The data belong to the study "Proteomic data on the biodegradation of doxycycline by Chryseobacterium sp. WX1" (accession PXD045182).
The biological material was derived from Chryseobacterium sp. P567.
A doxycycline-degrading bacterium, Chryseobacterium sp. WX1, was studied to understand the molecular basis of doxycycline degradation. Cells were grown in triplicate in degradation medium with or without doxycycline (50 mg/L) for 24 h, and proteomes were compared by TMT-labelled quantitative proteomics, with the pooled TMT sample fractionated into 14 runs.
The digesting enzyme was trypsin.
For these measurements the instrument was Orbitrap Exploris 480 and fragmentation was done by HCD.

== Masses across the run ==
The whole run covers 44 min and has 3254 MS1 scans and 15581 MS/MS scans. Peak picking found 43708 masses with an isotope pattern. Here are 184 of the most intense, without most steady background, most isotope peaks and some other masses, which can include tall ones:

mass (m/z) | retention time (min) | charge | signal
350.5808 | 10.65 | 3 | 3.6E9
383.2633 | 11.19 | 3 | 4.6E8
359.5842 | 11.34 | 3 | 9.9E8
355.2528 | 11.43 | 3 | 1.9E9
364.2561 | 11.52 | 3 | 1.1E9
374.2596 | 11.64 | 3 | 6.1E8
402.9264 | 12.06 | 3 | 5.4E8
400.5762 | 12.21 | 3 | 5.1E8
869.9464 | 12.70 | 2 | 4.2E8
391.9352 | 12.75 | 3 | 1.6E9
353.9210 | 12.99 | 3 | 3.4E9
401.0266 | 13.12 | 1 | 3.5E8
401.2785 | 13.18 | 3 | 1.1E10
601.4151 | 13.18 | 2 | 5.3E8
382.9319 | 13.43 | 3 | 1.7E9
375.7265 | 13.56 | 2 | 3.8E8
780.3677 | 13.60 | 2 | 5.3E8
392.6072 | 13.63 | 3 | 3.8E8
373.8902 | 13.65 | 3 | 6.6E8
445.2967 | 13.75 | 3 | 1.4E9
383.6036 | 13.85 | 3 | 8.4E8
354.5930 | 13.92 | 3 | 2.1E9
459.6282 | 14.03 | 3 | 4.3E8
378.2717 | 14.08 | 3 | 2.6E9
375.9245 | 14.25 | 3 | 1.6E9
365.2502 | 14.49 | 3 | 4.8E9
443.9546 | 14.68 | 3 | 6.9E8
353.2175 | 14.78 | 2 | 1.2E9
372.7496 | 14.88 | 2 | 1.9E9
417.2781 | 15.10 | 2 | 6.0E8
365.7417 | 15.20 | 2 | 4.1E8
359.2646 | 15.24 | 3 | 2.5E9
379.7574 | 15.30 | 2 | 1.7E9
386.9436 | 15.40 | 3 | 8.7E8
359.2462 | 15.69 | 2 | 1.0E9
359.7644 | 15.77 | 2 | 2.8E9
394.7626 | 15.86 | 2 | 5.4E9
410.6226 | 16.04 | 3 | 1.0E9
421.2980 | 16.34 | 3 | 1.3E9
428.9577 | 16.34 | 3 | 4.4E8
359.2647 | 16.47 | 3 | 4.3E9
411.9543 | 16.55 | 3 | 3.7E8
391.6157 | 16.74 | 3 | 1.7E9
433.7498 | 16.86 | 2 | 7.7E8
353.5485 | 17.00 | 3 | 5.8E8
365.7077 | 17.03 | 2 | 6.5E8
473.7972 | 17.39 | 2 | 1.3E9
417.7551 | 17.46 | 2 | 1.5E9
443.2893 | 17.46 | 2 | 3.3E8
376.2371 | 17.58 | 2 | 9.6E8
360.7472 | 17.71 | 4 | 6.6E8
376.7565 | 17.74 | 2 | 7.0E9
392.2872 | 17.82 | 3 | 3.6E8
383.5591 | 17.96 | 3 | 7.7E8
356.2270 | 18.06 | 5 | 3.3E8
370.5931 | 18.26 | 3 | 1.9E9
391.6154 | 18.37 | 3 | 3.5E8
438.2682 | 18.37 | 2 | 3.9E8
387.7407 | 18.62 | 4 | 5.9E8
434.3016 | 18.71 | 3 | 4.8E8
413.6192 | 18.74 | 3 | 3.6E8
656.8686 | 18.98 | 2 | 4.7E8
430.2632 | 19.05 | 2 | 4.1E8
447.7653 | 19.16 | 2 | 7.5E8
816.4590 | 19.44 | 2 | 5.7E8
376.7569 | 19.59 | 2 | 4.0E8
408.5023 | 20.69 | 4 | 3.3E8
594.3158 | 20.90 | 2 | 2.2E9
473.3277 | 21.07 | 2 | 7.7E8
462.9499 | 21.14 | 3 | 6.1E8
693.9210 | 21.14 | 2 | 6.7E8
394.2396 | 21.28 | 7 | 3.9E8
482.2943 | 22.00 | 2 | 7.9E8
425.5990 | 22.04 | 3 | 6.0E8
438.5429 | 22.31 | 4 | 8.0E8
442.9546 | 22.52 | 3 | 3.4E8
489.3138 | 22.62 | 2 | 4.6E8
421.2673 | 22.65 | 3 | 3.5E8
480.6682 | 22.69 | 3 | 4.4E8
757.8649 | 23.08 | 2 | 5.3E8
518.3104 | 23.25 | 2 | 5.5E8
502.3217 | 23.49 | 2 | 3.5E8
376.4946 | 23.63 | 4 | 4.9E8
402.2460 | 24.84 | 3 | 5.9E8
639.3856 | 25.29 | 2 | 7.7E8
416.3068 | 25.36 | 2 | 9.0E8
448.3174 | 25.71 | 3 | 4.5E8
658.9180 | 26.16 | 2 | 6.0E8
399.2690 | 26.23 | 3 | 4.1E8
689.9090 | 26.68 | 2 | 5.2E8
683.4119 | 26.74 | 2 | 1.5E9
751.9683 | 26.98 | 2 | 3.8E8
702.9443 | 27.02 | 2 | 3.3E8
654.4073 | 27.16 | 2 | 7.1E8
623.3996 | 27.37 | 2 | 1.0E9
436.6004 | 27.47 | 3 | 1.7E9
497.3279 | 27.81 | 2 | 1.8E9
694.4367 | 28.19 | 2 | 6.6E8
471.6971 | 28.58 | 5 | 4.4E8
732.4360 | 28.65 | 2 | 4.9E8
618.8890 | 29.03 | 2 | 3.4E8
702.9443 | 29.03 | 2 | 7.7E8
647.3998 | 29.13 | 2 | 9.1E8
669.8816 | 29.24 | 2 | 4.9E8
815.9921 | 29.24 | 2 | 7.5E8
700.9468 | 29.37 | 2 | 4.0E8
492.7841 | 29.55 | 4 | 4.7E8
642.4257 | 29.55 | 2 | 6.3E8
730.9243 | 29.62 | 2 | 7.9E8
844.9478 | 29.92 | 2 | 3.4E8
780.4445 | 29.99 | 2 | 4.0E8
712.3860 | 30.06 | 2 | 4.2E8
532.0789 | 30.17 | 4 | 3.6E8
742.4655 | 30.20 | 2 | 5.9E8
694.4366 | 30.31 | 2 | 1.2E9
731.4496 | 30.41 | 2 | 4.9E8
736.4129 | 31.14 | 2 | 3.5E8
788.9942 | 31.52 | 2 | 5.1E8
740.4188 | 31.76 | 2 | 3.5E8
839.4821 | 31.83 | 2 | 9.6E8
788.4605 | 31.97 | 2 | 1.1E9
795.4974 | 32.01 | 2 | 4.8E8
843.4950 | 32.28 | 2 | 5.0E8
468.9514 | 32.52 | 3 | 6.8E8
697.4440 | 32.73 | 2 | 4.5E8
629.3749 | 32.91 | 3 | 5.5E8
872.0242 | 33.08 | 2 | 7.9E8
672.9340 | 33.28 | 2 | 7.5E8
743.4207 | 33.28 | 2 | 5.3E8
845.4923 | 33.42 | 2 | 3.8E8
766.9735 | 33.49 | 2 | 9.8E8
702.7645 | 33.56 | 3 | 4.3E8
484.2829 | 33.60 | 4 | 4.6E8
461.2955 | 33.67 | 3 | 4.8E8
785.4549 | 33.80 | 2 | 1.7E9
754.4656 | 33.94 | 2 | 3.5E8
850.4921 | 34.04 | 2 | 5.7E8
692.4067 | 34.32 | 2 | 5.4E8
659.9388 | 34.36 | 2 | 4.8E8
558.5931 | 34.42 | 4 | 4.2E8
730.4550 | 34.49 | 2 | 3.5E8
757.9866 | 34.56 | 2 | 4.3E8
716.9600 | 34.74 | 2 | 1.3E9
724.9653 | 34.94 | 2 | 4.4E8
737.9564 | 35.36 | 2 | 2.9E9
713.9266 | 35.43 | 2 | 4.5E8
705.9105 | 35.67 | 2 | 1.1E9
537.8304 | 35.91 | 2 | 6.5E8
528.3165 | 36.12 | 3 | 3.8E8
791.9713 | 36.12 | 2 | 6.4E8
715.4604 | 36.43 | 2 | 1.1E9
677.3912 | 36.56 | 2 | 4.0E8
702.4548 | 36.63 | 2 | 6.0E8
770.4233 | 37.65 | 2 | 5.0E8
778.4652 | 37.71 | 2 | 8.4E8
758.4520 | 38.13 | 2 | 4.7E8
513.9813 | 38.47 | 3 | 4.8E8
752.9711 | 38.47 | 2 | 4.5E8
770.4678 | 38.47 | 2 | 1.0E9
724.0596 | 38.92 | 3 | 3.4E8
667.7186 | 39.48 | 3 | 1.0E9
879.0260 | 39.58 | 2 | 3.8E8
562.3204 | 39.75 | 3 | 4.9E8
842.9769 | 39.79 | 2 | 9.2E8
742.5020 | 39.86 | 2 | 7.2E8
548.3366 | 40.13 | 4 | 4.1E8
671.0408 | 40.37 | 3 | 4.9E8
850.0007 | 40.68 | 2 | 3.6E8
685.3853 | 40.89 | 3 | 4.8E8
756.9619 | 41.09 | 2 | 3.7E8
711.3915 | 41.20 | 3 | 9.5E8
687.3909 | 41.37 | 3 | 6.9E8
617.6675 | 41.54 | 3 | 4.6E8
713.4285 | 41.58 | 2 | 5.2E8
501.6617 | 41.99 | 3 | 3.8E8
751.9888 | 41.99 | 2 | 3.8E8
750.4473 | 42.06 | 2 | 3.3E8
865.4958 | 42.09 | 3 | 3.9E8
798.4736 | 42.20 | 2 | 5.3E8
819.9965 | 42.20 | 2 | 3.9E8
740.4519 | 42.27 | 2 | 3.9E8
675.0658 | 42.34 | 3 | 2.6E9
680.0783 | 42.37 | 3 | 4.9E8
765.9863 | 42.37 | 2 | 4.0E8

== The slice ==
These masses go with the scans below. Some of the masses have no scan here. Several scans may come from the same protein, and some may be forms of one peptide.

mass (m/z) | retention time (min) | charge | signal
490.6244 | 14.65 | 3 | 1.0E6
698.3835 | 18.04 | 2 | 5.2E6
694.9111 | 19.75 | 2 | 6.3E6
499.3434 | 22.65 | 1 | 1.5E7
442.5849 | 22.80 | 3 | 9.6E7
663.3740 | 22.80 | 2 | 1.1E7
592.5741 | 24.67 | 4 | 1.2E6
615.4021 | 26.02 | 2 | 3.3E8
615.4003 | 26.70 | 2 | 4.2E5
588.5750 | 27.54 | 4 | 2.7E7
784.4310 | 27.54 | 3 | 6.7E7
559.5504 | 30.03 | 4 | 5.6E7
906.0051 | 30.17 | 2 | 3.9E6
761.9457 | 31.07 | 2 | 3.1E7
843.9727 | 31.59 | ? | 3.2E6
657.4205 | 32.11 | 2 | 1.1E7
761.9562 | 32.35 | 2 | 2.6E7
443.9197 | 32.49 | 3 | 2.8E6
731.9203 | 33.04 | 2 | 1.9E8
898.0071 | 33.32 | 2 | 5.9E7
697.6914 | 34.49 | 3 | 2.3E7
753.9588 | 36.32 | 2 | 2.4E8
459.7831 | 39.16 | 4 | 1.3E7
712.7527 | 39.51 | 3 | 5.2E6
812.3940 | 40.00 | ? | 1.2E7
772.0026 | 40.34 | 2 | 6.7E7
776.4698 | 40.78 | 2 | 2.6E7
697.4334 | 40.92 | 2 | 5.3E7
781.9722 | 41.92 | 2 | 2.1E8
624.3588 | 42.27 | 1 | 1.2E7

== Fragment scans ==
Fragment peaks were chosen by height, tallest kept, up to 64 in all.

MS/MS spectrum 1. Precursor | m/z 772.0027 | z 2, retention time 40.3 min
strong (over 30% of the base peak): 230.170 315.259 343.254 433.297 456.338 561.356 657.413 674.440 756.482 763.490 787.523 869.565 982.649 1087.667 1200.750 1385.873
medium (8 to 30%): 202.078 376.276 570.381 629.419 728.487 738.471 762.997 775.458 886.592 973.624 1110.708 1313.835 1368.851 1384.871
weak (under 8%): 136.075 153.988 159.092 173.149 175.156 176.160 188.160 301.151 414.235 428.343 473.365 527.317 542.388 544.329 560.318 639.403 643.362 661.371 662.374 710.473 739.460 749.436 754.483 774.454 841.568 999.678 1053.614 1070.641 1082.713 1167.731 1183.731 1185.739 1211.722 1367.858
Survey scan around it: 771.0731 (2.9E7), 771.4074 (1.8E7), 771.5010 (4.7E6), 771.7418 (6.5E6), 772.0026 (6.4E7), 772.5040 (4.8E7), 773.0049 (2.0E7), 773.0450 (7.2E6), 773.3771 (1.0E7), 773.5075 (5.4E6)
ID: (+229.16)-LLNSVLLQGK(+229.16) 99%
Ion assignments:
230.170 → tag ion
343.254 → b1
869.565 → b6
756.482 → b5
787.523 → y5
433.297 → y2
561.356 → y3
674.440 → y4
763.490 → precursor-17^2
657.413 → b4
456.338 → b2
982.649 → b7
1200.750 → y9
1087.667 → y8
315.259 → a1
570.381 → b3
376.276 → y1
973.624 → y7
1110.708 → b8
886.592 → y6
728.487 → a5
629.419 → a4
762.997 → precursor-18^2
738.471 → b5-18
428.343 → a2
1167.731 → b9
639.403 → b4-18
1070.641 → y8-17
542.388 → a3
414.235 → internal-LNSV
841.568 → a6
301.151 → internal-NSV
1183.731 → y9-17
1082.713 → a8
739.460 → b5-17

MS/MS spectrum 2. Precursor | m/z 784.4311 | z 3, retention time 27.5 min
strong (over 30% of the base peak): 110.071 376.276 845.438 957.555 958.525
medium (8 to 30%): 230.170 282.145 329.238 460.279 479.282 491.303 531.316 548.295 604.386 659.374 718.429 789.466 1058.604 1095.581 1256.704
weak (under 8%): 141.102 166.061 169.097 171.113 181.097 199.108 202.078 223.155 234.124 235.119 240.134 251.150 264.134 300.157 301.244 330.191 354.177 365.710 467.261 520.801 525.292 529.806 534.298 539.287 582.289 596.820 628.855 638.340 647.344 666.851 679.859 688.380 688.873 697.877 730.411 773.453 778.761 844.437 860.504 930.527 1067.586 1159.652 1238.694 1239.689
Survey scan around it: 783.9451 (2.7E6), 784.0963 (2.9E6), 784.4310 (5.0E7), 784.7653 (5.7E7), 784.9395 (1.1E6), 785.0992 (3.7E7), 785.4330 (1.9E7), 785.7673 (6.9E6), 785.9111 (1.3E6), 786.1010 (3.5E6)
ID: (+229.16)-VMAQADIHPTTPAANIDK(+229.16) 99%
Ion assignments:
845.438 → b6
110.071 → imm(H)
958.525 → b7
957.555 → y7
376.276 → y1
1256.704 → y10
230.170 → tag ion
491.303 → y2
548.295 → b8^2
718.429 → y4
1095.581 → b8
789.466 → y5
659.374 → b4
531.316 → b3
329.238 → b1
604.386 → y3
479.282 → y7^2
460.279 → b2
1058.604 → y8
235.119 → internal-HP
251.150 → internal-IH
730.411 → b5
181.097 → internal-PT-18
860.504 → y6
1159.652 → y9
930.527 → a7
1067.586 → a8
628.855 → y10^2
199.108 → internal-PT
301.244 → a1
638.340 → b10-18^2
354.177 → internal-PAAN
688.380 → y11-18^2
169.097 → internal-PA
529.806 → y8^2
171.113 → internal-PT-28
240.134 → internal-PAA
223.155 → internal-IH-28
1239.689 → y10-17
1238.694 → y10-18
300.157 → internal-ADI
596.820 → b9^2
647.344 → b10^2
520.801 → y8-18^2
539.287 → b8-18^2
778.761 → precursor-17^3
141.102 → internal-PA-28
467.261 → internal-PAANI
582.289 → internal-PAANID

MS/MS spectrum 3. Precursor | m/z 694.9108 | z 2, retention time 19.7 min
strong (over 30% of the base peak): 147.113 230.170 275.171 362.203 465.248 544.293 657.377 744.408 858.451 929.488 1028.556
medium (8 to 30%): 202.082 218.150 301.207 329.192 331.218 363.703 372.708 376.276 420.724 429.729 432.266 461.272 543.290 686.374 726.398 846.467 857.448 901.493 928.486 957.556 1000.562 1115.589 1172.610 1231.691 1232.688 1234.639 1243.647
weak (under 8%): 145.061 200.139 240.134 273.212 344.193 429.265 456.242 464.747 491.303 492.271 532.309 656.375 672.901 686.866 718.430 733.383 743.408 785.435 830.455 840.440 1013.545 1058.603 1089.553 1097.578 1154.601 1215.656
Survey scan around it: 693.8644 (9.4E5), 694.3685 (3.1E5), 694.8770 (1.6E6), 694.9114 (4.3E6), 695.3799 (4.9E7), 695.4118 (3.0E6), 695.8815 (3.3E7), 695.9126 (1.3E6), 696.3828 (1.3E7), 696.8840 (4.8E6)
Compared with scan 2, this peptide measures about 962.46 Da lighter. Recurring here: scan 2's y1, y2, y4, y7 and y8.
ID: (+229.16)-TTPAANIDK(+229.16) 75%
Ion assignments:
230.170 → tag ion
376.276 → y1
957.556 → y7
432.266 → b2
331.218 → b1
1013.545 → b8
1058.603 → y8
491.303 → y2
718.430 → y4
785.435 → b6

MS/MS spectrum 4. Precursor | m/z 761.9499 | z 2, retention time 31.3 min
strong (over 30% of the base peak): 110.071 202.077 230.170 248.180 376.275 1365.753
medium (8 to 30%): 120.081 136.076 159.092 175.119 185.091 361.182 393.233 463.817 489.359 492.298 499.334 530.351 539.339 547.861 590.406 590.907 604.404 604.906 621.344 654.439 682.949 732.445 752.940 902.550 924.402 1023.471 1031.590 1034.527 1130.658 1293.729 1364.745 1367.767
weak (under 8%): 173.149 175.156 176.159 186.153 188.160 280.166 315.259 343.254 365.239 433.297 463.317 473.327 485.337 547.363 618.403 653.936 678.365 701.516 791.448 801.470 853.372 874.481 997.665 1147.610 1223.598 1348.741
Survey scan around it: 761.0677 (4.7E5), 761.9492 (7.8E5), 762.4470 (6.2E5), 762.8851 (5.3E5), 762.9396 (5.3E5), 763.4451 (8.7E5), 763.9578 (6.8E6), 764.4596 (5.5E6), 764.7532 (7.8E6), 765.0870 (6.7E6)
ID: (+229.16)-YVEGINELK(+229.16) 99%
Ion assignments:
230.170 → tag ion
376.275 → y1
393.233 → b1
1031.590 → y7
621.344 → b3
489.359 → y2
136.076 → imm(Y)
1130.658 → y8
902.550 → y6
752.940 → precursor-18^2
492.298 → b2
732.445 → y4
1034.527 → b7
365.239 → a1
791.448 → b5
678.365 → b4
1147.610 → b8
618.403 → y3

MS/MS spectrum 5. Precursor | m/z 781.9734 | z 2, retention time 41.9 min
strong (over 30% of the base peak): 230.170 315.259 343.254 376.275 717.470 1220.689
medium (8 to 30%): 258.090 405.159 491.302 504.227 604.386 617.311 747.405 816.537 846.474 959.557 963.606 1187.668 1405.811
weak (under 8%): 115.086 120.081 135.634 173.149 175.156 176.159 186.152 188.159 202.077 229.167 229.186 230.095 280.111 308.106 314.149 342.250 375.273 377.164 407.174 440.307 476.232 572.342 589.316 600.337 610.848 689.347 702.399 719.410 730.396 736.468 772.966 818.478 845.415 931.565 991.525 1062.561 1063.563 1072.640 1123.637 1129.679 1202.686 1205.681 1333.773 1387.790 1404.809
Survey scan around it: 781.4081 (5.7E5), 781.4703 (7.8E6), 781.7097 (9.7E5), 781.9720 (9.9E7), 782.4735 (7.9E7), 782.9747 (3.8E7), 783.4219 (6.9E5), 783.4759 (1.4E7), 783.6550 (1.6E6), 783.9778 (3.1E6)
ID: (+229.16)-LPC(+57.02)FVIIDK(+229.16) 99%
Ion assignments:
230.170 → tag ion
343.254 → b1
1220.689 → y8
315.259 → a1
376.275 → y1
717.470 → y4
604.386 → y3
504.227 → internal-PC(+57.02)FV
491.302 → y2
405.159 → internal-PC(+57.02)F
258.090 → internal-PC(+57.02)
846.474 → b5
816.537 → y5
617.311 → internal-PC(+57.02)FVI
959.557 → b6
963.606 → y6
1187.668 → b8
747.405 → b4
1123.637 → y7
600.337 → b3
719.410 → a4
1072.640 → b7
230.095 → internal-PC(+57.02)-28
818.478 → a5
610.848 → y8^2
730.396 → internal-PC(+57.02)FVII
572.342 → a3
407.174 → internal-C(+57.02)FV
1202.686 → y8-18
308.106 → internal-C(+57.02)F
120.081 → imm(F)
440.307 → b2
931.565 → a6
772.966 → precursor-18^2
280.111 → internal-C(+57.02)F-28

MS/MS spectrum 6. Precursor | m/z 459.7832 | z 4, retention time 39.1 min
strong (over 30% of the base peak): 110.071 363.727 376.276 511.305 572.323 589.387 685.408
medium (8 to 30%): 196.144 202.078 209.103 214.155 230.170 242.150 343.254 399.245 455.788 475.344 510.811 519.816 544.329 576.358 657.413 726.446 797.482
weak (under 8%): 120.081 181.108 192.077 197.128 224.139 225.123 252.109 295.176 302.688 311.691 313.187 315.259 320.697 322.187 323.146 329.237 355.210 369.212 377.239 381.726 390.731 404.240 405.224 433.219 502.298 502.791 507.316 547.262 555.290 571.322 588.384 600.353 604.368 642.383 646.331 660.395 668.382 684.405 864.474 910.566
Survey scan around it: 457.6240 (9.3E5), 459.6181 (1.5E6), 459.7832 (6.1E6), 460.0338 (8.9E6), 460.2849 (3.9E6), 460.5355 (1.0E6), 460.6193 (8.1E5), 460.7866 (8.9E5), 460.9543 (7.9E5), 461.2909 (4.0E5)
ID: (+229.16)-IDNLIQIAHNVK(+229.16) 99%
Ion assignments:
572.323 → b3
685.408 → b4
589.387 → y3
376.276 → y1
511.305 → y7-17^2
110.071 → imm(H)
363.727 → y4^2
657.413 → a4
475.344 → y2
726.446 → y4
797.482 → y5
230.170 → tag ion
399.245 → y5^2
209.103 → internal-AH
214.155 → internal-IQ-28
519.816 → y7^2
242.150 → internal-IQ
544.329 → a3
455.788 → y6^2
343.254 → b1
576.358 → y8^2
252.109 → internal-HN
181.108 → internal-AH-28
315.259 → a1
313.187 → internal-QIA
322.187 → internal-IAH
355.210 → y4-17^2
323.146 → internal-AHN
390.731 → y5-17^2
668.382 → b4-17
910.566 → y6

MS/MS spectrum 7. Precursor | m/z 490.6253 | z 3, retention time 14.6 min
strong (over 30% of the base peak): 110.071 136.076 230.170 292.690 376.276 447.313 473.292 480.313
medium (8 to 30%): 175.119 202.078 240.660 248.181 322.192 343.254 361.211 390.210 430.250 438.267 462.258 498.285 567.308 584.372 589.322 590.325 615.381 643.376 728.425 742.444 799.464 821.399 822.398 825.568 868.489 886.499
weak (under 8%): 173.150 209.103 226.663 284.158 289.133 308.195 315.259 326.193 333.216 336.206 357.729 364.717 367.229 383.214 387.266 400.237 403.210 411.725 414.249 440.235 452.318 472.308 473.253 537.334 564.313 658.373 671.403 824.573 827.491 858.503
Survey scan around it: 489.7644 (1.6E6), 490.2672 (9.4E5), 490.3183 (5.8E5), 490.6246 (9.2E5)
ID: (+229.16)-LHYVGSHAK(+229.16) 99%
Ion assignments:
110.071 → imm(H)
447.313 → y2
136.076 → imm(Y)
480.313 → b2
230.170 → tag ion
376.276 → y1
292.690 → y3^2
643.376 → b3
728.425 → y5
322.192 → b3^2
343.254 → b1
584.372 → y3
742.444 → b4
799.464 → b5
886.499 → b6
240.660 → b2^2
868.489 → b6-18
615.381 → a3
364.717 → y5^2
858.503 → a6
452.318 → a2
827.491 → y6
336.206 → y4^2
315.259 → a1
400.237 → b5^2
414.249 → y6^2
671.403 → y4
564.313 → y8^2
209.103 → internal-HA

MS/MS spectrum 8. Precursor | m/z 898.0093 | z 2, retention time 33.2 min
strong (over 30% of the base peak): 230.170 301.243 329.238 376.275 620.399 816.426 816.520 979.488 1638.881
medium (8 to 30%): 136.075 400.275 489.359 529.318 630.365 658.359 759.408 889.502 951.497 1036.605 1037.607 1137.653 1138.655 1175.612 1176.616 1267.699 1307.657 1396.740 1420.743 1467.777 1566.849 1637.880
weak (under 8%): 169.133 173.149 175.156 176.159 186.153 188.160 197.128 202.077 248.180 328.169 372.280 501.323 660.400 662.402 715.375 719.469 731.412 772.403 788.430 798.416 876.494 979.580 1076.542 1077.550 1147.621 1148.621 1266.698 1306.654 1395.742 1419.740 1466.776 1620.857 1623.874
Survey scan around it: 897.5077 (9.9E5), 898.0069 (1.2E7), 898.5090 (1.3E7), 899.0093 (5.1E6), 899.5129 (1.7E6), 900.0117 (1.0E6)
ID: (+229.16)-VAEETGYPVMIK(+229.16) 99%
Ion assignments:
230.170 → tag ion
816.520 → y5
376.275 → y1
979.488 → b7
329.238 → b1
816.426 → b6
301.243 → a1
620.399 → y3
529.318 → b3
658.359 → b4
489.359 → y2
951.497 → a7
400.275 → b2
759.408 → b5
1037.607 → y7 13C
1175.612 → b9
136.075 → imm(Y)
1036.605 → y7
630.365 → a4
1137.653 → y8
501.323 → a3
328.169 → internal-PVM
197.128 → internal-PV
1306.654 → b10
1466.776 → y11
169.133 → internal-PV-28
1266.698 → y9
731.412 → a5
1077.550 → b8 13C
372.280 → a2
1076.542 → b8
979.580 → y6
1419.740 → b11
719.469 → y4
798.416 → b6-18
1148.621 → a9 13C
1395.742 → y10
788.430 → a6
1147.621 → a9

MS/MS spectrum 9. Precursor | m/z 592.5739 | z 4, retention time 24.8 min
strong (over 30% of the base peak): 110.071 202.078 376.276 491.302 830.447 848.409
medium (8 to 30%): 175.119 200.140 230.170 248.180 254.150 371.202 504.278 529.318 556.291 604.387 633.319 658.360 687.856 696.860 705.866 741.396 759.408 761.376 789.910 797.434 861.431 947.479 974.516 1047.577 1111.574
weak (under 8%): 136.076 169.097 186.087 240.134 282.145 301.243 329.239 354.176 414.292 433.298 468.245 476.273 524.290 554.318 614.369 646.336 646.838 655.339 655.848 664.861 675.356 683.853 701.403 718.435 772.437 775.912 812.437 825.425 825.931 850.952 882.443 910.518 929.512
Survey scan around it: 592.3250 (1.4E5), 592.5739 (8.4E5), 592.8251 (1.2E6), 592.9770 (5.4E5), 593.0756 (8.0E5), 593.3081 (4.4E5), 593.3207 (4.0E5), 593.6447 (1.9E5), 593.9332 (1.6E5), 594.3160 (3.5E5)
Relative to scan 2, this peptide measures about 16.00 Da heavier. Shared peaks include scan 2's b1, y1, y2, y3 and y4. Moved by the same mass, divided by the ion's charge: scan 2's b2 to 476.273, b6 to 861.431, b7 to 974.516, b8 to 1111.574, b8^2 to 556.291.
ID: (+229.16)-VM(+15.99)AQADIHPTTPAANIDK(+229.16) 99%
Ion assignments:
491.302 → y2
376.276 → y1
110.071 → imm(H)
861.431 → b6
230.170 → tag ion
696.860 → b11-18^2
604.387 → y3
974.516 → b7
1111.574 → b8
789.910 → b13^2
556.291 → b8^2
797.434 → b6-64
705.866 → b11^2
1047.577 → b8-64
882.443 → b15^2
825.931 → b14^2 13C
301.243 → a1
910.518 → b7-64
655.339 → b10^2
354.176 → internal-PAAN
825.425 → b14^2
468.245 → internal-PTTPA
646.838 → b10-18^2 13C
718.435 → y4
701.403 → y4-17
646.336 → b10-18^2
772.437 → y5-17
169.097 → internal-PA
476.273 → b2
186.087 → internal-AN
240.134 → internal-PAA
329.239 → b1

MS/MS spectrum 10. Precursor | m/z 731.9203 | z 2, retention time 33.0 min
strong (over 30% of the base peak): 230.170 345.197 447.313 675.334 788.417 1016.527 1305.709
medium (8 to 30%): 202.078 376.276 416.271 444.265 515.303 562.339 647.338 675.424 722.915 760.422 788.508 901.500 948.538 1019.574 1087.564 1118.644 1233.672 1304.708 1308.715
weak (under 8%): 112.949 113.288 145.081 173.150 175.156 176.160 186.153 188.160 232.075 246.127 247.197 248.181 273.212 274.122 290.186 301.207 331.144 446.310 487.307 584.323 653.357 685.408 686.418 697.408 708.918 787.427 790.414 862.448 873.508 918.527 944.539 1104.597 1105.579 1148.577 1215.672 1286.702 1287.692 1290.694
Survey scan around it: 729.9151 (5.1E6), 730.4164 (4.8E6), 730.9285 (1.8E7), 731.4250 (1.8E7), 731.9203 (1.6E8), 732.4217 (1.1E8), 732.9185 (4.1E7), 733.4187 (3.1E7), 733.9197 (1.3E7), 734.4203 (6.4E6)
ID: (+229.16)-DVAC(+57.02)IIDAK(+229.16) 99%
Ion assignments:
447.313 → y2
1016.527 → b7
345.197 → b1
230.170 → tag ion
675.334 → b4
788.417 → b5
444.265 → b2
562.339 → y3
515.303 → b3
675.424 → y4
1019.574 → y7
901.500 → b6
376.276 → y1
948.538 → y6
416.271 → a2
788.508 → y5
1118.644 → y8
647.338 → a4
1087.564 → b8
722.915 → precursor-18^2
760.422 → a5
487.307 → a3
246.127 → internal-C(+57.02)I-28
873.508 → a6
232.075 → internal-AC(+57.02)
274.122 → internal-C(+57.02)I
331.144 → internal-VAC(+57.02)

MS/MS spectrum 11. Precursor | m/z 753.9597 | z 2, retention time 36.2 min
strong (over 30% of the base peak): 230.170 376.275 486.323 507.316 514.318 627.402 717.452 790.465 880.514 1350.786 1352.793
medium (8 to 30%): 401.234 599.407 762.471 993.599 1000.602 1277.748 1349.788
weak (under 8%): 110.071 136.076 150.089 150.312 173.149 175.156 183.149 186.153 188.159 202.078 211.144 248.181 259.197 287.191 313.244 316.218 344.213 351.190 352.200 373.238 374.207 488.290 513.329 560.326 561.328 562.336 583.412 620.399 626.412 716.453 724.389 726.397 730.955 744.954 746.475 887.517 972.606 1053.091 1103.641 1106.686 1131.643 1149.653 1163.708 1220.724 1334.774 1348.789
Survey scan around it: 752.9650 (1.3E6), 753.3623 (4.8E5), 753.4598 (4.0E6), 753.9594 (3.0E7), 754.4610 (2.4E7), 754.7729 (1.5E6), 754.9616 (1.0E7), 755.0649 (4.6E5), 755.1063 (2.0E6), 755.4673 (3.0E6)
ID: (+229.16)-GGGIIYPIMK(+229.16) 99%
Ion assignments:
717.452 → y4
627.402 → b5
790.465 → b6
514.318 → b4
230.170 → tag ion
880.514 → y5
486.323 → a4
507.316 → y2
376.275 → y1
401.234 → b3
993.599 → y6
1000.602 → b8
762.471 → a6
599.407 → a5
1131.643 → b9
287.191 → b1
136.076 → imm(Y)
972.606 → a8
344.213 → b2
887.517 → b7
620.399 → y3
744.954 → precursor-18^2
1220.724 → y9
259.197 → a1
211.144 → internal-PI
373.238 → a3
1106.686 → y7
183.149 → internal-PI-28
316.218 → a2
1163.708 → y8
374.207 → internal-IYP
1103.641 → a9

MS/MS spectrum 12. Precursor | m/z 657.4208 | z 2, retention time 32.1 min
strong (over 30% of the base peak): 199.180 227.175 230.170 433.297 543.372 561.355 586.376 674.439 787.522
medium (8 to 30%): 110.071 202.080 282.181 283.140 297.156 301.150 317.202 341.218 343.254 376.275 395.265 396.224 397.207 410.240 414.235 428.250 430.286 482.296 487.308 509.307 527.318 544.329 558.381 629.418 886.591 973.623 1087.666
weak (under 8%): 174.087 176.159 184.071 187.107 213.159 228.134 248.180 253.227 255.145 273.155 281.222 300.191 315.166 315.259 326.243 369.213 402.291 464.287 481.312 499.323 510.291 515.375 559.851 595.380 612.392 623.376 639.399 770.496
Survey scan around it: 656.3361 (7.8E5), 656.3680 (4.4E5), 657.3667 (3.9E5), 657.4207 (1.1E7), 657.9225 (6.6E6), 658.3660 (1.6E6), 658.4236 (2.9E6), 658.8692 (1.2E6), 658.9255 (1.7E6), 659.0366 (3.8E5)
Against scan 1, this peptide measures about 229.16 Da lighter. Recurring here: scan 1's y1, y2, y3, y4, y5, y6, y7 and y8. Moved by the same mass: that scan's b2 to 227.175, b3 to 341.218, b4 to 428.250, b5 to 527.318.
ID: LLNSVLLQGK(+229.16) 99%
Ion assignments:
787.522 → y5
674.439 → y4
433.297 → y2
561.355 → y3
230.170 → tag ion
227.175 → b2
199.180 → a2
376.275 → y1
410.240 → b4-18
301.150 → internal-NSV
283.140 → internal-NSV-18
202.080 → internal-NS
341.218 → b3
414.235 → internal-LNSV
886.591 → y6
297.156 → internal-LNS-18
973.623 → y7
509.307 → b5-18
428.250 → b4
282.181 → internal-SVL-18
527.318 → b5
1087.666 → y8
499.323 → a5
315.166 → internal-LNS
510.291 → b5-17
184.071 → internal-NS-18
228.134 → internal-LN
300.191 → internal-SVL
213.159 → internal-VL
770.496 → y5-17
174.087 → internal-NS-28
187.107 → internal-SV
623.376 → b6-17
326.243 → internal-VLL

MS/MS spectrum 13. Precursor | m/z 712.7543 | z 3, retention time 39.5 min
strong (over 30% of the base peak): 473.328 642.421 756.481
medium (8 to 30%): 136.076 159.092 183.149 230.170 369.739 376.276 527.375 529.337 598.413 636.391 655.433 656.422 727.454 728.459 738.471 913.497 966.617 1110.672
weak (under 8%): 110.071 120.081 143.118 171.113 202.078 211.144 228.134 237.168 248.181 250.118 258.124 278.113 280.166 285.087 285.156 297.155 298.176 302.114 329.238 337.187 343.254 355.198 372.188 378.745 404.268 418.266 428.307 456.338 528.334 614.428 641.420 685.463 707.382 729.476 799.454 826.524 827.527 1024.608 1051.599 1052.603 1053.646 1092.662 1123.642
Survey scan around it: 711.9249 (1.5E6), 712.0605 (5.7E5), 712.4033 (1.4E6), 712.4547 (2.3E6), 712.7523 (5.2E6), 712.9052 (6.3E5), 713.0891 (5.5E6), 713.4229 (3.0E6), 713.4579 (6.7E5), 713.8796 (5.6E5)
ID: (+229.16)-LLAAGTPISGINYYPK(+229.16) 99%
Ion assignments:
473.328 → y2
756.481 → b6
230.170 → tag ion
376.276 → y1
636.391 → y3
738.471 → b6-18
527.375 → b3
655.433 → b5
136.076 → imm(Y)
183.149 → internal-PI-28
1110.672 → b10
598.413 → b4
966.617 → b8
913.497 → y5
250.118 → internal-NY-28
456.338 → b2
799.454 → y4
343.254 → b1
280.166 → internal-PIS-18
237.168 → y2^2
1053.646 → b9
143.118 → internal-GI-28
278.113 → internal-NY
228.134 → internal-IN
298.176 → internal-PIS
211.144 → internal-PI
1092.662 → b10-18
171.113 → internal-GI
285.156 → internal-GIN
355.198 → internal-PISG
372.188 → internal-SGIN

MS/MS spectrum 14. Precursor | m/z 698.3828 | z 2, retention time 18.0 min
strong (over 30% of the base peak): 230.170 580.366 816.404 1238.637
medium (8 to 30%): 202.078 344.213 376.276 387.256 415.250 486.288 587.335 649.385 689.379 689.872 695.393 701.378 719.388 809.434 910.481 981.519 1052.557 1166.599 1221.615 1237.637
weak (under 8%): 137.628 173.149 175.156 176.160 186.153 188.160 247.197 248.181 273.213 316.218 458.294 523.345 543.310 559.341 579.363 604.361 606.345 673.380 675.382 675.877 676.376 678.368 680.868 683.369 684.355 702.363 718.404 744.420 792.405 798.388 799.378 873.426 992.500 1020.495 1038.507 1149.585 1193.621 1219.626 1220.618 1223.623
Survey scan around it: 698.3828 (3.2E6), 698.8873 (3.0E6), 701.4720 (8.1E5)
ID: (+229.16)-NAATNN(+0.98)GFK(+229.16) 99%
Ion assignments:
580.366 → y3
816.404 → b6
230.170 → tag ion
344.213 → b1
689.872 → precursor-17^2
415.250 → b2
486.288 → b3
695.393 → y4
376.276 → y1
701.378 → b5
587.335 → b4
910.481 → y6
387.256 → a2
981.519 → y7
809.434 → y5
689.379 → precursor-18^2
1052.557 → y8
316.218 → a1
523.345 → y2
799.378 → b6-17
873.426 → b7
458.294 → a3
1020.495 → b8
559.341 → a4
673.380 → a5
992.500 → a8
792.405 → y5-17
798.388 → b6-18
683.369 → b5-18
678.368 → y4-17
684.355 → b5-17

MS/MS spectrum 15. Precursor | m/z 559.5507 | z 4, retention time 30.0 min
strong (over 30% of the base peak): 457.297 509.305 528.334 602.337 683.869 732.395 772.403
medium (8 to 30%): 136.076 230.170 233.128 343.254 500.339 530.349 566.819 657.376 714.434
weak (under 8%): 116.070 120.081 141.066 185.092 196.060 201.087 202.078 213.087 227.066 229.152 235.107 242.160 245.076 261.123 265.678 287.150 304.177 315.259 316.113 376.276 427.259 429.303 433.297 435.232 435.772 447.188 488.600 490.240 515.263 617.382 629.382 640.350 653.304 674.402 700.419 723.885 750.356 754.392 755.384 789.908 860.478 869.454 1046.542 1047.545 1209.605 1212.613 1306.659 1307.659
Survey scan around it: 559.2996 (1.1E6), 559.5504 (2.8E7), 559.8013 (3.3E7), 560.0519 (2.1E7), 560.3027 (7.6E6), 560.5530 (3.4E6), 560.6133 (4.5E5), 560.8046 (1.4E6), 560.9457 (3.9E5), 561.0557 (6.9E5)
ID: (+229.16)-INAEDPYADFRPSPGK(+229.16) 99%
Ion assignments:
509.305 → y7^2
772.403 → b5
602.337 → y9^2
683.869 → y10^2
732.395 → y11^2
528.334 → b3
457.297 → b2
657.376 → b4
233.128 → internal-PY-28
714.434 → y5
566.819 → y8^2
136.076 → imm(Y)
230.170 → tag ion
343.254 → b1
530.349 → y3
500.339 → a3
629.382 → a4
185.092 → internal-PS
315.259 → a1
261.123 → internal-PY
488.600 → y11^3
227.066 → internal-ED-18
789.908 → y12^2
265.678 → y3^2
754.392 → b5-18
120.081 → imm(F)
433.297 → y2
304.177 → internal-FR
640.350 → b4-17
376.276 → y1
490.240 → internal-ADFR
245.076 → internal-ED
447.188 → internal-DPYA
617.382 → y4
755.384 → b5-17
201.087 → internal-AE
213.087 → internal-DP
869.454 → b6
435.772 → y6^2
429.303 → a2
427.259 → y6-17^2
750.356 → internal-PYADFR
235.107 → internal-YA
316.113 → internal-AED
723.885 → y11-17^2

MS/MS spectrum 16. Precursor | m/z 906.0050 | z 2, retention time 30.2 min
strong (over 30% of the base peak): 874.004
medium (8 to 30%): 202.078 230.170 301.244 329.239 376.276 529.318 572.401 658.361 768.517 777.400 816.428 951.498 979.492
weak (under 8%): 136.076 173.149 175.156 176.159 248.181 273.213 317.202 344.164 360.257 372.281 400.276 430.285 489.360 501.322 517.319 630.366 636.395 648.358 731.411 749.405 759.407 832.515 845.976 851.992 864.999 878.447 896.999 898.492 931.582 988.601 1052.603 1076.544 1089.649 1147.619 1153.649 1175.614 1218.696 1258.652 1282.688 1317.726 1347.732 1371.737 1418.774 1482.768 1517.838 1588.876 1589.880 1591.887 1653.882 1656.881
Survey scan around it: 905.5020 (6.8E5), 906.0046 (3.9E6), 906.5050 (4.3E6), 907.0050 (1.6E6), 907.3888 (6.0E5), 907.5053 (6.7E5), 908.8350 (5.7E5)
Relative to scan 8, the neutral mass is about 15.99 Da heavier. The peaks in common include that scan's b4, b5, b6, b7, b8, b9, y1 and y2. Moved by the same mass: scan 8's y3 to 636.395, y5 to 832.515, y7 to 1052.603, y8 to 1153.649, y9 to 1282.688.
ID: (+229.16)-VAEETGYPVM(+15.99)IK(+229.16) 99%
Ion assignments:
874.004 → precursor-64^2
230.170 → tag ion
979.492 → b7
768.517 → y5-64
376.276 → y1
816.428 → b6
951.498 → a7
329.239 → b1
658.361 → b4
301.244 → a1
529.318 → b3
572.401 → y3-64
400.276 → b2
832.515 → y5
759.407 → b5
489.360 → y2
1418.774 → y11-64
1175.614 → b9
1147.619 → a9
1089.649 → y8-64
988.601 → y7-64
1218.696 → y9-64
1258.652 → b10-64
630.366 → a4
636.395 → y3
931.582 → y6-64
1482.768 → y11
1347.732 → y10-64
1371.737 → b11-64
136.076 → imm(Y)
731.411 → a5
1076.544 → b8
1153.649 → y8
1052.603 → y7
501.322 → a3
896.999 → precursor-18^2
372.281 → a2
344.164 → internal-PVM(+15.99)
1282.688 → y9

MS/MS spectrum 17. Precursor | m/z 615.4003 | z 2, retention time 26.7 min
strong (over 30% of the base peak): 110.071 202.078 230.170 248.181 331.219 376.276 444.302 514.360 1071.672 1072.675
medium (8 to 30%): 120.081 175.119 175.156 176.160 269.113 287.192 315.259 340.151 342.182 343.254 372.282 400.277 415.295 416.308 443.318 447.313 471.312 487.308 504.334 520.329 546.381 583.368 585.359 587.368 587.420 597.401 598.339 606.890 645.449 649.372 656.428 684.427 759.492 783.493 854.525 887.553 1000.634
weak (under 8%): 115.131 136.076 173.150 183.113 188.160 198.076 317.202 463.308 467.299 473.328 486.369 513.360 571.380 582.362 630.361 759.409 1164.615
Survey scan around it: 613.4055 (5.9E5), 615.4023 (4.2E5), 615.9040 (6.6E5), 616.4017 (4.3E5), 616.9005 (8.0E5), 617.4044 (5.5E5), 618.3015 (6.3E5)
ID: (+229.16)-LQNVVAK(+229.16) 99%
Ion assignments:
230.170 → tag ion
376.276 → y1
343.254 → b1
546.381 → y3
447.313 → y2
684.427 → b4
606.890 → precursor-17^2
783.493 → b5
887.553 → y6
315.259 → a1
585.359 → b3
471.312 → b2
759.492 → y5
656.428 → a4
854.525 → b6
645.449 → y4
443.318 → a2

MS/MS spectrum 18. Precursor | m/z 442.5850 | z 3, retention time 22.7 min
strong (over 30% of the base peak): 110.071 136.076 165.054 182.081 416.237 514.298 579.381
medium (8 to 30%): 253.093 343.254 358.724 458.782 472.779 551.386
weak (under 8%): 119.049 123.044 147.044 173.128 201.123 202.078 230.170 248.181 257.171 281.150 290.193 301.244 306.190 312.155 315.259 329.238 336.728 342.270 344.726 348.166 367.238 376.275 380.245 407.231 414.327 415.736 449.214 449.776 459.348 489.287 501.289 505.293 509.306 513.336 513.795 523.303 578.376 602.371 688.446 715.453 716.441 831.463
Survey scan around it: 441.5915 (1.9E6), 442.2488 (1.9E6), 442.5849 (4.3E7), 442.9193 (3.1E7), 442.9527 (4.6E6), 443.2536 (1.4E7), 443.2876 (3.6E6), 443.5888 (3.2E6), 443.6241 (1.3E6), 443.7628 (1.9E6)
ID: (+229.16)-VLHHDITVY 99%
Ion assignments:
416.237 → b5^2
136.076 → imm(Y)
514.298 → b7-18^2
182.081 → y1
579.381 → b3
110.071 → imm(H)
253.093 → internal-HD
358.724 → b4^2
472.779 → b6^2
551.386 → a3
329.238 → b1
230.170 → tag ion
407.231 → b5-18^2
414.327 → a2
523.303 → b7^2
201.123 → internal-TV
301.244 → a1
831.463 → b5
716.441 → b4
281.150 → y2
173.128 → internal-TV-28
688.446 → a4
290.193 → b3^2

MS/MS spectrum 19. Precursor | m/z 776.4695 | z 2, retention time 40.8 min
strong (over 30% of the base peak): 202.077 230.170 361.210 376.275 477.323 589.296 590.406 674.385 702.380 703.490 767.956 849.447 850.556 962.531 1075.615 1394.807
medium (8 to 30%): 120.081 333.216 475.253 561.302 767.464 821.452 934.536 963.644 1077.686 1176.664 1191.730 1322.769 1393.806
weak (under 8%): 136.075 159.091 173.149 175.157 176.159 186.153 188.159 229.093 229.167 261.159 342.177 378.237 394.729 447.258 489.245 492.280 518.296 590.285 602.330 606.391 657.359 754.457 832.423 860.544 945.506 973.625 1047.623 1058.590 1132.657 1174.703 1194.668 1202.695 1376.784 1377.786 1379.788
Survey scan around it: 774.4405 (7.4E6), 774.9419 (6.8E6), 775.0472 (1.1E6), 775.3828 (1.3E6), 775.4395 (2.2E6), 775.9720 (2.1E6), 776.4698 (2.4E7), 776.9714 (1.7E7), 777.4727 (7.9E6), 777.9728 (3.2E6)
ID: (+229.16)-MNNIFLITK(+229.16) 99%
Ion assignments:
230.170 → tag ion
962.531 → b6
477.323 → y2
589.296 → b3
849.447 → b5
850.556 → y5
702.380 → b4
767.956 → precursor-17^2
590.406 → y3
376.275 → y1
1075.615 → b7
703.490 → y4
674.385 → a4
361.210 → b1
475.253 → b2
333.216 → a1
1191.730 → y8
561.302 → a3
963.644 → y6
1176.664 → b8
1077.686 → y7
934.536 → a6
821.452 → a5
120.081 → imm(F)
767.464 → precursor-18^2
342.177 → internal-NNI
229.093 → internal-NN
447.258 → a2
945.506 → b6-17
261.159 → internal-IF
1058.590 → b7-17
489.245 → internal-NNIF
832.423 → b5-17
1047.623 → a7
1174.703 → y8-17

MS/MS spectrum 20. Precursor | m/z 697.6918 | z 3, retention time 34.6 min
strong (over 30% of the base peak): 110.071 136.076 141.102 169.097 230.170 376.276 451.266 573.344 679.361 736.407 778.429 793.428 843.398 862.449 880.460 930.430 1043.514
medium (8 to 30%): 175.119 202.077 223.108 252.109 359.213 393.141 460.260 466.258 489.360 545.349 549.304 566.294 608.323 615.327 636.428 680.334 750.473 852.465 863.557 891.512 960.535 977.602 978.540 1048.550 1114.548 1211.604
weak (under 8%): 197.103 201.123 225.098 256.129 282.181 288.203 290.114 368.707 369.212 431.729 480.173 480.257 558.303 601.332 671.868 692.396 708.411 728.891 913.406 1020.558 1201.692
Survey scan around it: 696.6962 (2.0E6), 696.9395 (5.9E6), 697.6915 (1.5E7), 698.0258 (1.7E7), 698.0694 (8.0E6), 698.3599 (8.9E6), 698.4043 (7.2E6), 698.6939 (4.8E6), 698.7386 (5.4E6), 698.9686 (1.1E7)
ID: (+229.16)-ETLYGSPAISYNDYLR 65%; alternatively (+229.16)-ETIYGSPAISYNDYLR 35%
Ion assignments for the leading candidate:
930.430 → y7
136.076 → imm(Y)
573.344 → b3
880.460 → b6
793.428 → b5
169.097 → internal-PA
862.449 → b6-18
736.407 → b4
1043.514 → y8
451.266 → y3
843.398 → y6
141.102 → internal-PA-28
230.170 → tag ion
460.260 → b2
852.465 → a6
175.119 → y1
1048.550 → b8
680.334 → y5
1114.548 → y9
1211.604 → y10
359.213 → b1
545.349 → a3
393.141 → internal-YND
566.294 → y4
282.181 → internal-PAI
708.411 → a4
1020.558 → a8
256.129 → internal-SPA
913.406 → y7-17
480.173 → internal-SYND
201.123 → internal-IS
288.203 → y2
369.212 → internal-SPAI

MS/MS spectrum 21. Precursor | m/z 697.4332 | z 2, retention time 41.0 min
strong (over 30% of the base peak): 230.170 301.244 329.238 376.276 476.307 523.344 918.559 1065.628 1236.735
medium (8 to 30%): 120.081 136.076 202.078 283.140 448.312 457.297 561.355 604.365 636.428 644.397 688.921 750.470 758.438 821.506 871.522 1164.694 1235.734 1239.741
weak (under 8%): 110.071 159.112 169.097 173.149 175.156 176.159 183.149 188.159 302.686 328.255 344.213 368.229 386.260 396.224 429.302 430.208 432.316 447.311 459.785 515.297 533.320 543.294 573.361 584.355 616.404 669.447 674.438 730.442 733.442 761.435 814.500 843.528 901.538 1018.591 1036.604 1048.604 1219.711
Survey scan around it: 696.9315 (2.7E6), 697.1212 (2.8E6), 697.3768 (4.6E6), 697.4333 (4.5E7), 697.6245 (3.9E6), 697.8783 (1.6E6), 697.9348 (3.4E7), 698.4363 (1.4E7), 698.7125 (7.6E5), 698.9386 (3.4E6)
ID: (+229.16)-VFPANIFK(+229.16) 99%
Ion assignments:
230.170 → tag ion
918.559 → y6
329.238 → b1
476.307 → b2
1065.628 → y7
301.244 → a1
523.344 → y2
376.276 → y1
758.438 → b5
120.081 → imm(F)
750.470 → y4
821.506 → y5
448.312 → a2
636.428 → y3
871.522 → b6
283.140 → internal-PAN
644.397 → b4
688.921 → precursor-17^2
1018.591 → b7
396.224 → internal-PANI
533.320 → y7^2
843.528 → a6
543.294 → internal-PANIF
430.208 → internal-FPAN
730.442 → a5
1048.604 → y7-17
459.785 → y6^2
169.097 → internal-PA
616.404 → a4
901.538 → y6-17
573.361 → b3
733.442 → y4-17

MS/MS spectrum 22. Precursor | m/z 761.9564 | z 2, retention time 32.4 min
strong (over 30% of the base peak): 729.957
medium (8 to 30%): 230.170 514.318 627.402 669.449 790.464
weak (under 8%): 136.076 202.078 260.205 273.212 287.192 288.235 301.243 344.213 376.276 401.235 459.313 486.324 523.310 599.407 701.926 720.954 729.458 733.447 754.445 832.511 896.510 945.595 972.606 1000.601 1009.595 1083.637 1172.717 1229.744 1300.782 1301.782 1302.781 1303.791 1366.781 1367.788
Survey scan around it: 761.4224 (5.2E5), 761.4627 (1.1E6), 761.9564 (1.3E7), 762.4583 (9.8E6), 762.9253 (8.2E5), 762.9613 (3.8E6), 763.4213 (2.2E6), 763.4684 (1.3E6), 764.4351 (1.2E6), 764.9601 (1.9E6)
Compared with scan 11, this peptide measures about 15.99 Da heavier. Recurring here: that scan's b1, b2, b3, b4, b5, b6, b8 and y1. Shifted by that mass: scan 11's y2 to 523.310, y4 to 733.447, y5 to 896.510, y6 to 1009.595.
ID: (+229.16)-GGGIIYPIM(+15.99)K(+229.16) 99%
Ion assignments:
729.957 → precursor-64^2
669.449 → y4-64
790.464 → b6
627.402 → b5
514.318 → b4
230.170 → tag ion
832.511 → y5-64
376.276 → y1
486.324 → a4
459.313 → y2-64
972.606 → a8
733.447 → y4
401.235 → b3
1000.601 → b8
945.595 → y6-64
599.407 → a5
896.510 → y5
287.192 → b1
136.076 → imm(Y)
1083.637 → b9-64
523.310 → y2
344.213 → b2
1009.595 → y6
1172.717 → y9-64

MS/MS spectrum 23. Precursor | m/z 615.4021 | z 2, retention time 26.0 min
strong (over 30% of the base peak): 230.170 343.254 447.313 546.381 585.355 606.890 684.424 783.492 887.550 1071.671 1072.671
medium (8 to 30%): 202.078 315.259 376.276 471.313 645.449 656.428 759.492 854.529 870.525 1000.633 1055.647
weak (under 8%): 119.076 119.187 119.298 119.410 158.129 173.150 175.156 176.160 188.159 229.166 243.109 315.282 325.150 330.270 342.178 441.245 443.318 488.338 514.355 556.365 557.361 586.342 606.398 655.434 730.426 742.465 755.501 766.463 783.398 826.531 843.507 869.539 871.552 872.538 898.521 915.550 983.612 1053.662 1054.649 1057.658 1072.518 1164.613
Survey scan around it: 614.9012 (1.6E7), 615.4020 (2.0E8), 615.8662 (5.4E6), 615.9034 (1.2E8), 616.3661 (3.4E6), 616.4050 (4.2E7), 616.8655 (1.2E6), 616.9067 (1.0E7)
Same precursor as scan 17. The peaks in common include that scan's b5, b6, y1, y2, y3, y4, y5 and y6.
ID: (+229.16)-LQNVVAK(+229.16) 99%
Ion assignments:
230.170 → tag ion
546.381 → y3
447.313 → y2
684.424 → b4
343.254 → b1
783.492 → b5
585.355 → b3
606.890 → precursor-17^2
887.550 → y6
376.276 → y1
759.492 → y5
471.313 → b2
315.259 → a1
656.428 → a4
854.529 → b6
645.449 → y4
870.525 → y6-17
557.361 → a3
443.318 → a2
755.501 → a5
606.398 → precursor-18^2
742.465 → y5-17
342.178 → internal-QNV
243.109 → internal-QN
826.531 → a6
766.463 → b5-17
441.245 → internal-QNVV

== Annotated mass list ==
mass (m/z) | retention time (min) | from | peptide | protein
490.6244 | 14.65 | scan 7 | (+229.16)-LHYVGSHAK(+229.16) | folE
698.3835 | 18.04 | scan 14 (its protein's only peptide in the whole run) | (+229.16)-NAATNN(+0.98)GFK(+229.16) | Class I SAM-dependent methyltransferase (A0A411DLY7) (rests on one peptide)
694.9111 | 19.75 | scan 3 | (+229.16)-TTPAANIDK(+229.16) (uncertain) | TlpA family protein disulfide reductase (A0A411DI17), if the peptide is right
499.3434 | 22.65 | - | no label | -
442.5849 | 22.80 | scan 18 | (+229.16)-VLHHDITVY | asnS
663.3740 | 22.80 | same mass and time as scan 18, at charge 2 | (+229.16)-VLHHDITVY | asnS
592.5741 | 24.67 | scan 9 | (+229.16)-VM(+15.99)AQADIHPTTPAANIDK(+229.16) | TlpA family protein disulfide reductase (A0A411DI17)
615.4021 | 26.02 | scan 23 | (+229.16)-LQNVVAK(+229.16) | asnS
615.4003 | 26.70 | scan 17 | (+229.16)-LQNVVAK(+229.16) | asnS
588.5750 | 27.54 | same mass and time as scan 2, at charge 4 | (+229.16)-VMAQADIHPTTPAANIDK(+229.16) | TlpA family protein disulfide reductase (A0A411DI17)
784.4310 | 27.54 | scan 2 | (+229.16)-VMAQADIHPTTPAANIDK(+229.16) | TlpA family protein disulfide reductase (A0A411DI17)
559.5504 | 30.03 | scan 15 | (+229.16)-INAEDPYADFRPSPGK(+229.16) | accC
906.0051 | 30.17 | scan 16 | (+229.16)-VAEETGYPVM(+15.99)IK(+229.16) | accC
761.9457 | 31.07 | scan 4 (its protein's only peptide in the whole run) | (+229.16)-YVEGINELK(+229.16) | LexA family transcriptional regulator (A0A411DL95) (rests on one peptide)
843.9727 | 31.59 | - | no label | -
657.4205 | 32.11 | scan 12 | LLNSVLLQGK(+229.16) | Histidine kinase (A0A411DMZ9)
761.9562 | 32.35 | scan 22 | (+229.16)-GGGIIYPIM(+15.99)K(+229.16) | Anion permease (A0AAD0YW82)
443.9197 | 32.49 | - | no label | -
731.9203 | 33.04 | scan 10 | (+229.16)-DVAC(+57.02)IIDAK(+229.16) | folE
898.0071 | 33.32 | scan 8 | (+229.16)-VAEETGYPVMIK(+229.16) | accC
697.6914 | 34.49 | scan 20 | (+229.16)-ETLYGSPAISYNDYLR (I or L uncertain) | lpxD
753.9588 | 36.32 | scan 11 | (+229.16)-GGGIIYPIMK(+229.16) | Anion permease (A0AAD0YW82)
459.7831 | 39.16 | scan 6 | (+229.16)-IDNLIQIAHNVK(+229.16) | lpxD
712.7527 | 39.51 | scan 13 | (+229.16)-LLAAGTPISGINYYPK(+229.16) | accC
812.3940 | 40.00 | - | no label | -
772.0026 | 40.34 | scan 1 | (+229.16)-LLNSVLLQGK(+229.16) | Histidine kinase (A0A411DMZ9)
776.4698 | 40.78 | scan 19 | (+229.16)-MNNIFLITK(+229.16) | ABC transporter permease (A0AAD0YTQ0)
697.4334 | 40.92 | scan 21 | (+229.16)-VFPANIFK(+229.16) | Histidine kinase (A0A411DMZ9)
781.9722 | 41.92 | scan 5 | (+229.16)-LPC(+57.02)FVIIDK(+229.16) | TlpA family protein disulfide reductase (A0A411DI17)
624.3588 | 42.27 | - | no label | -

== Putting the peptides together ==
- Scans 1, 12 and 21: 2 peptides of Histidine kinase (EU348_11355, A0A411DMZ9, Chryseobacterium indologenes). These scans cover residues 40-49 and 212-219 of its 220 residues.
- Scans 2, 5 and 9: 2 peptides of TlpA family protein disulfide reductase (EU348_02095, A0A411DI17, Chryseobacterium indologenes). These scans cover residues 285-302 and 441-449 of its 513 residues. Scan 3 may belong here too.
- Scans 6 and 20: 2 peptides of UDP-3-O-acylglucosamine N-acyltransferase (lpxD, A0A411DJJ8, Chryseobacterium indologenes). These scans cover residues 232-243 and 300-315 of its 343 residues.
- Scans 7 and 10: 2 peptides of GTP cyclohydrolase 1 (folE, A0A0N0IVD2, Chryseobacterium indologenes). These scans cover residues 167-175 and 211-219 of its 222 residues.
- Scans 8, 13, 15 and 16: 3 peptides of Biotin carboxylase (accC, A0A1Z3W569, Chryseobacterium indologenes). These scans cover residues 147-158, 314-329 and 337-352 of its 451 residues.
- Scans 17, 18 and 23: 2 peptides of Asparagine--tRNA ligase (asnS, A0A411DJV4, Chryseobacterium indologenes). These scans cover residues 16-24 and 311-317 of its 482 residues.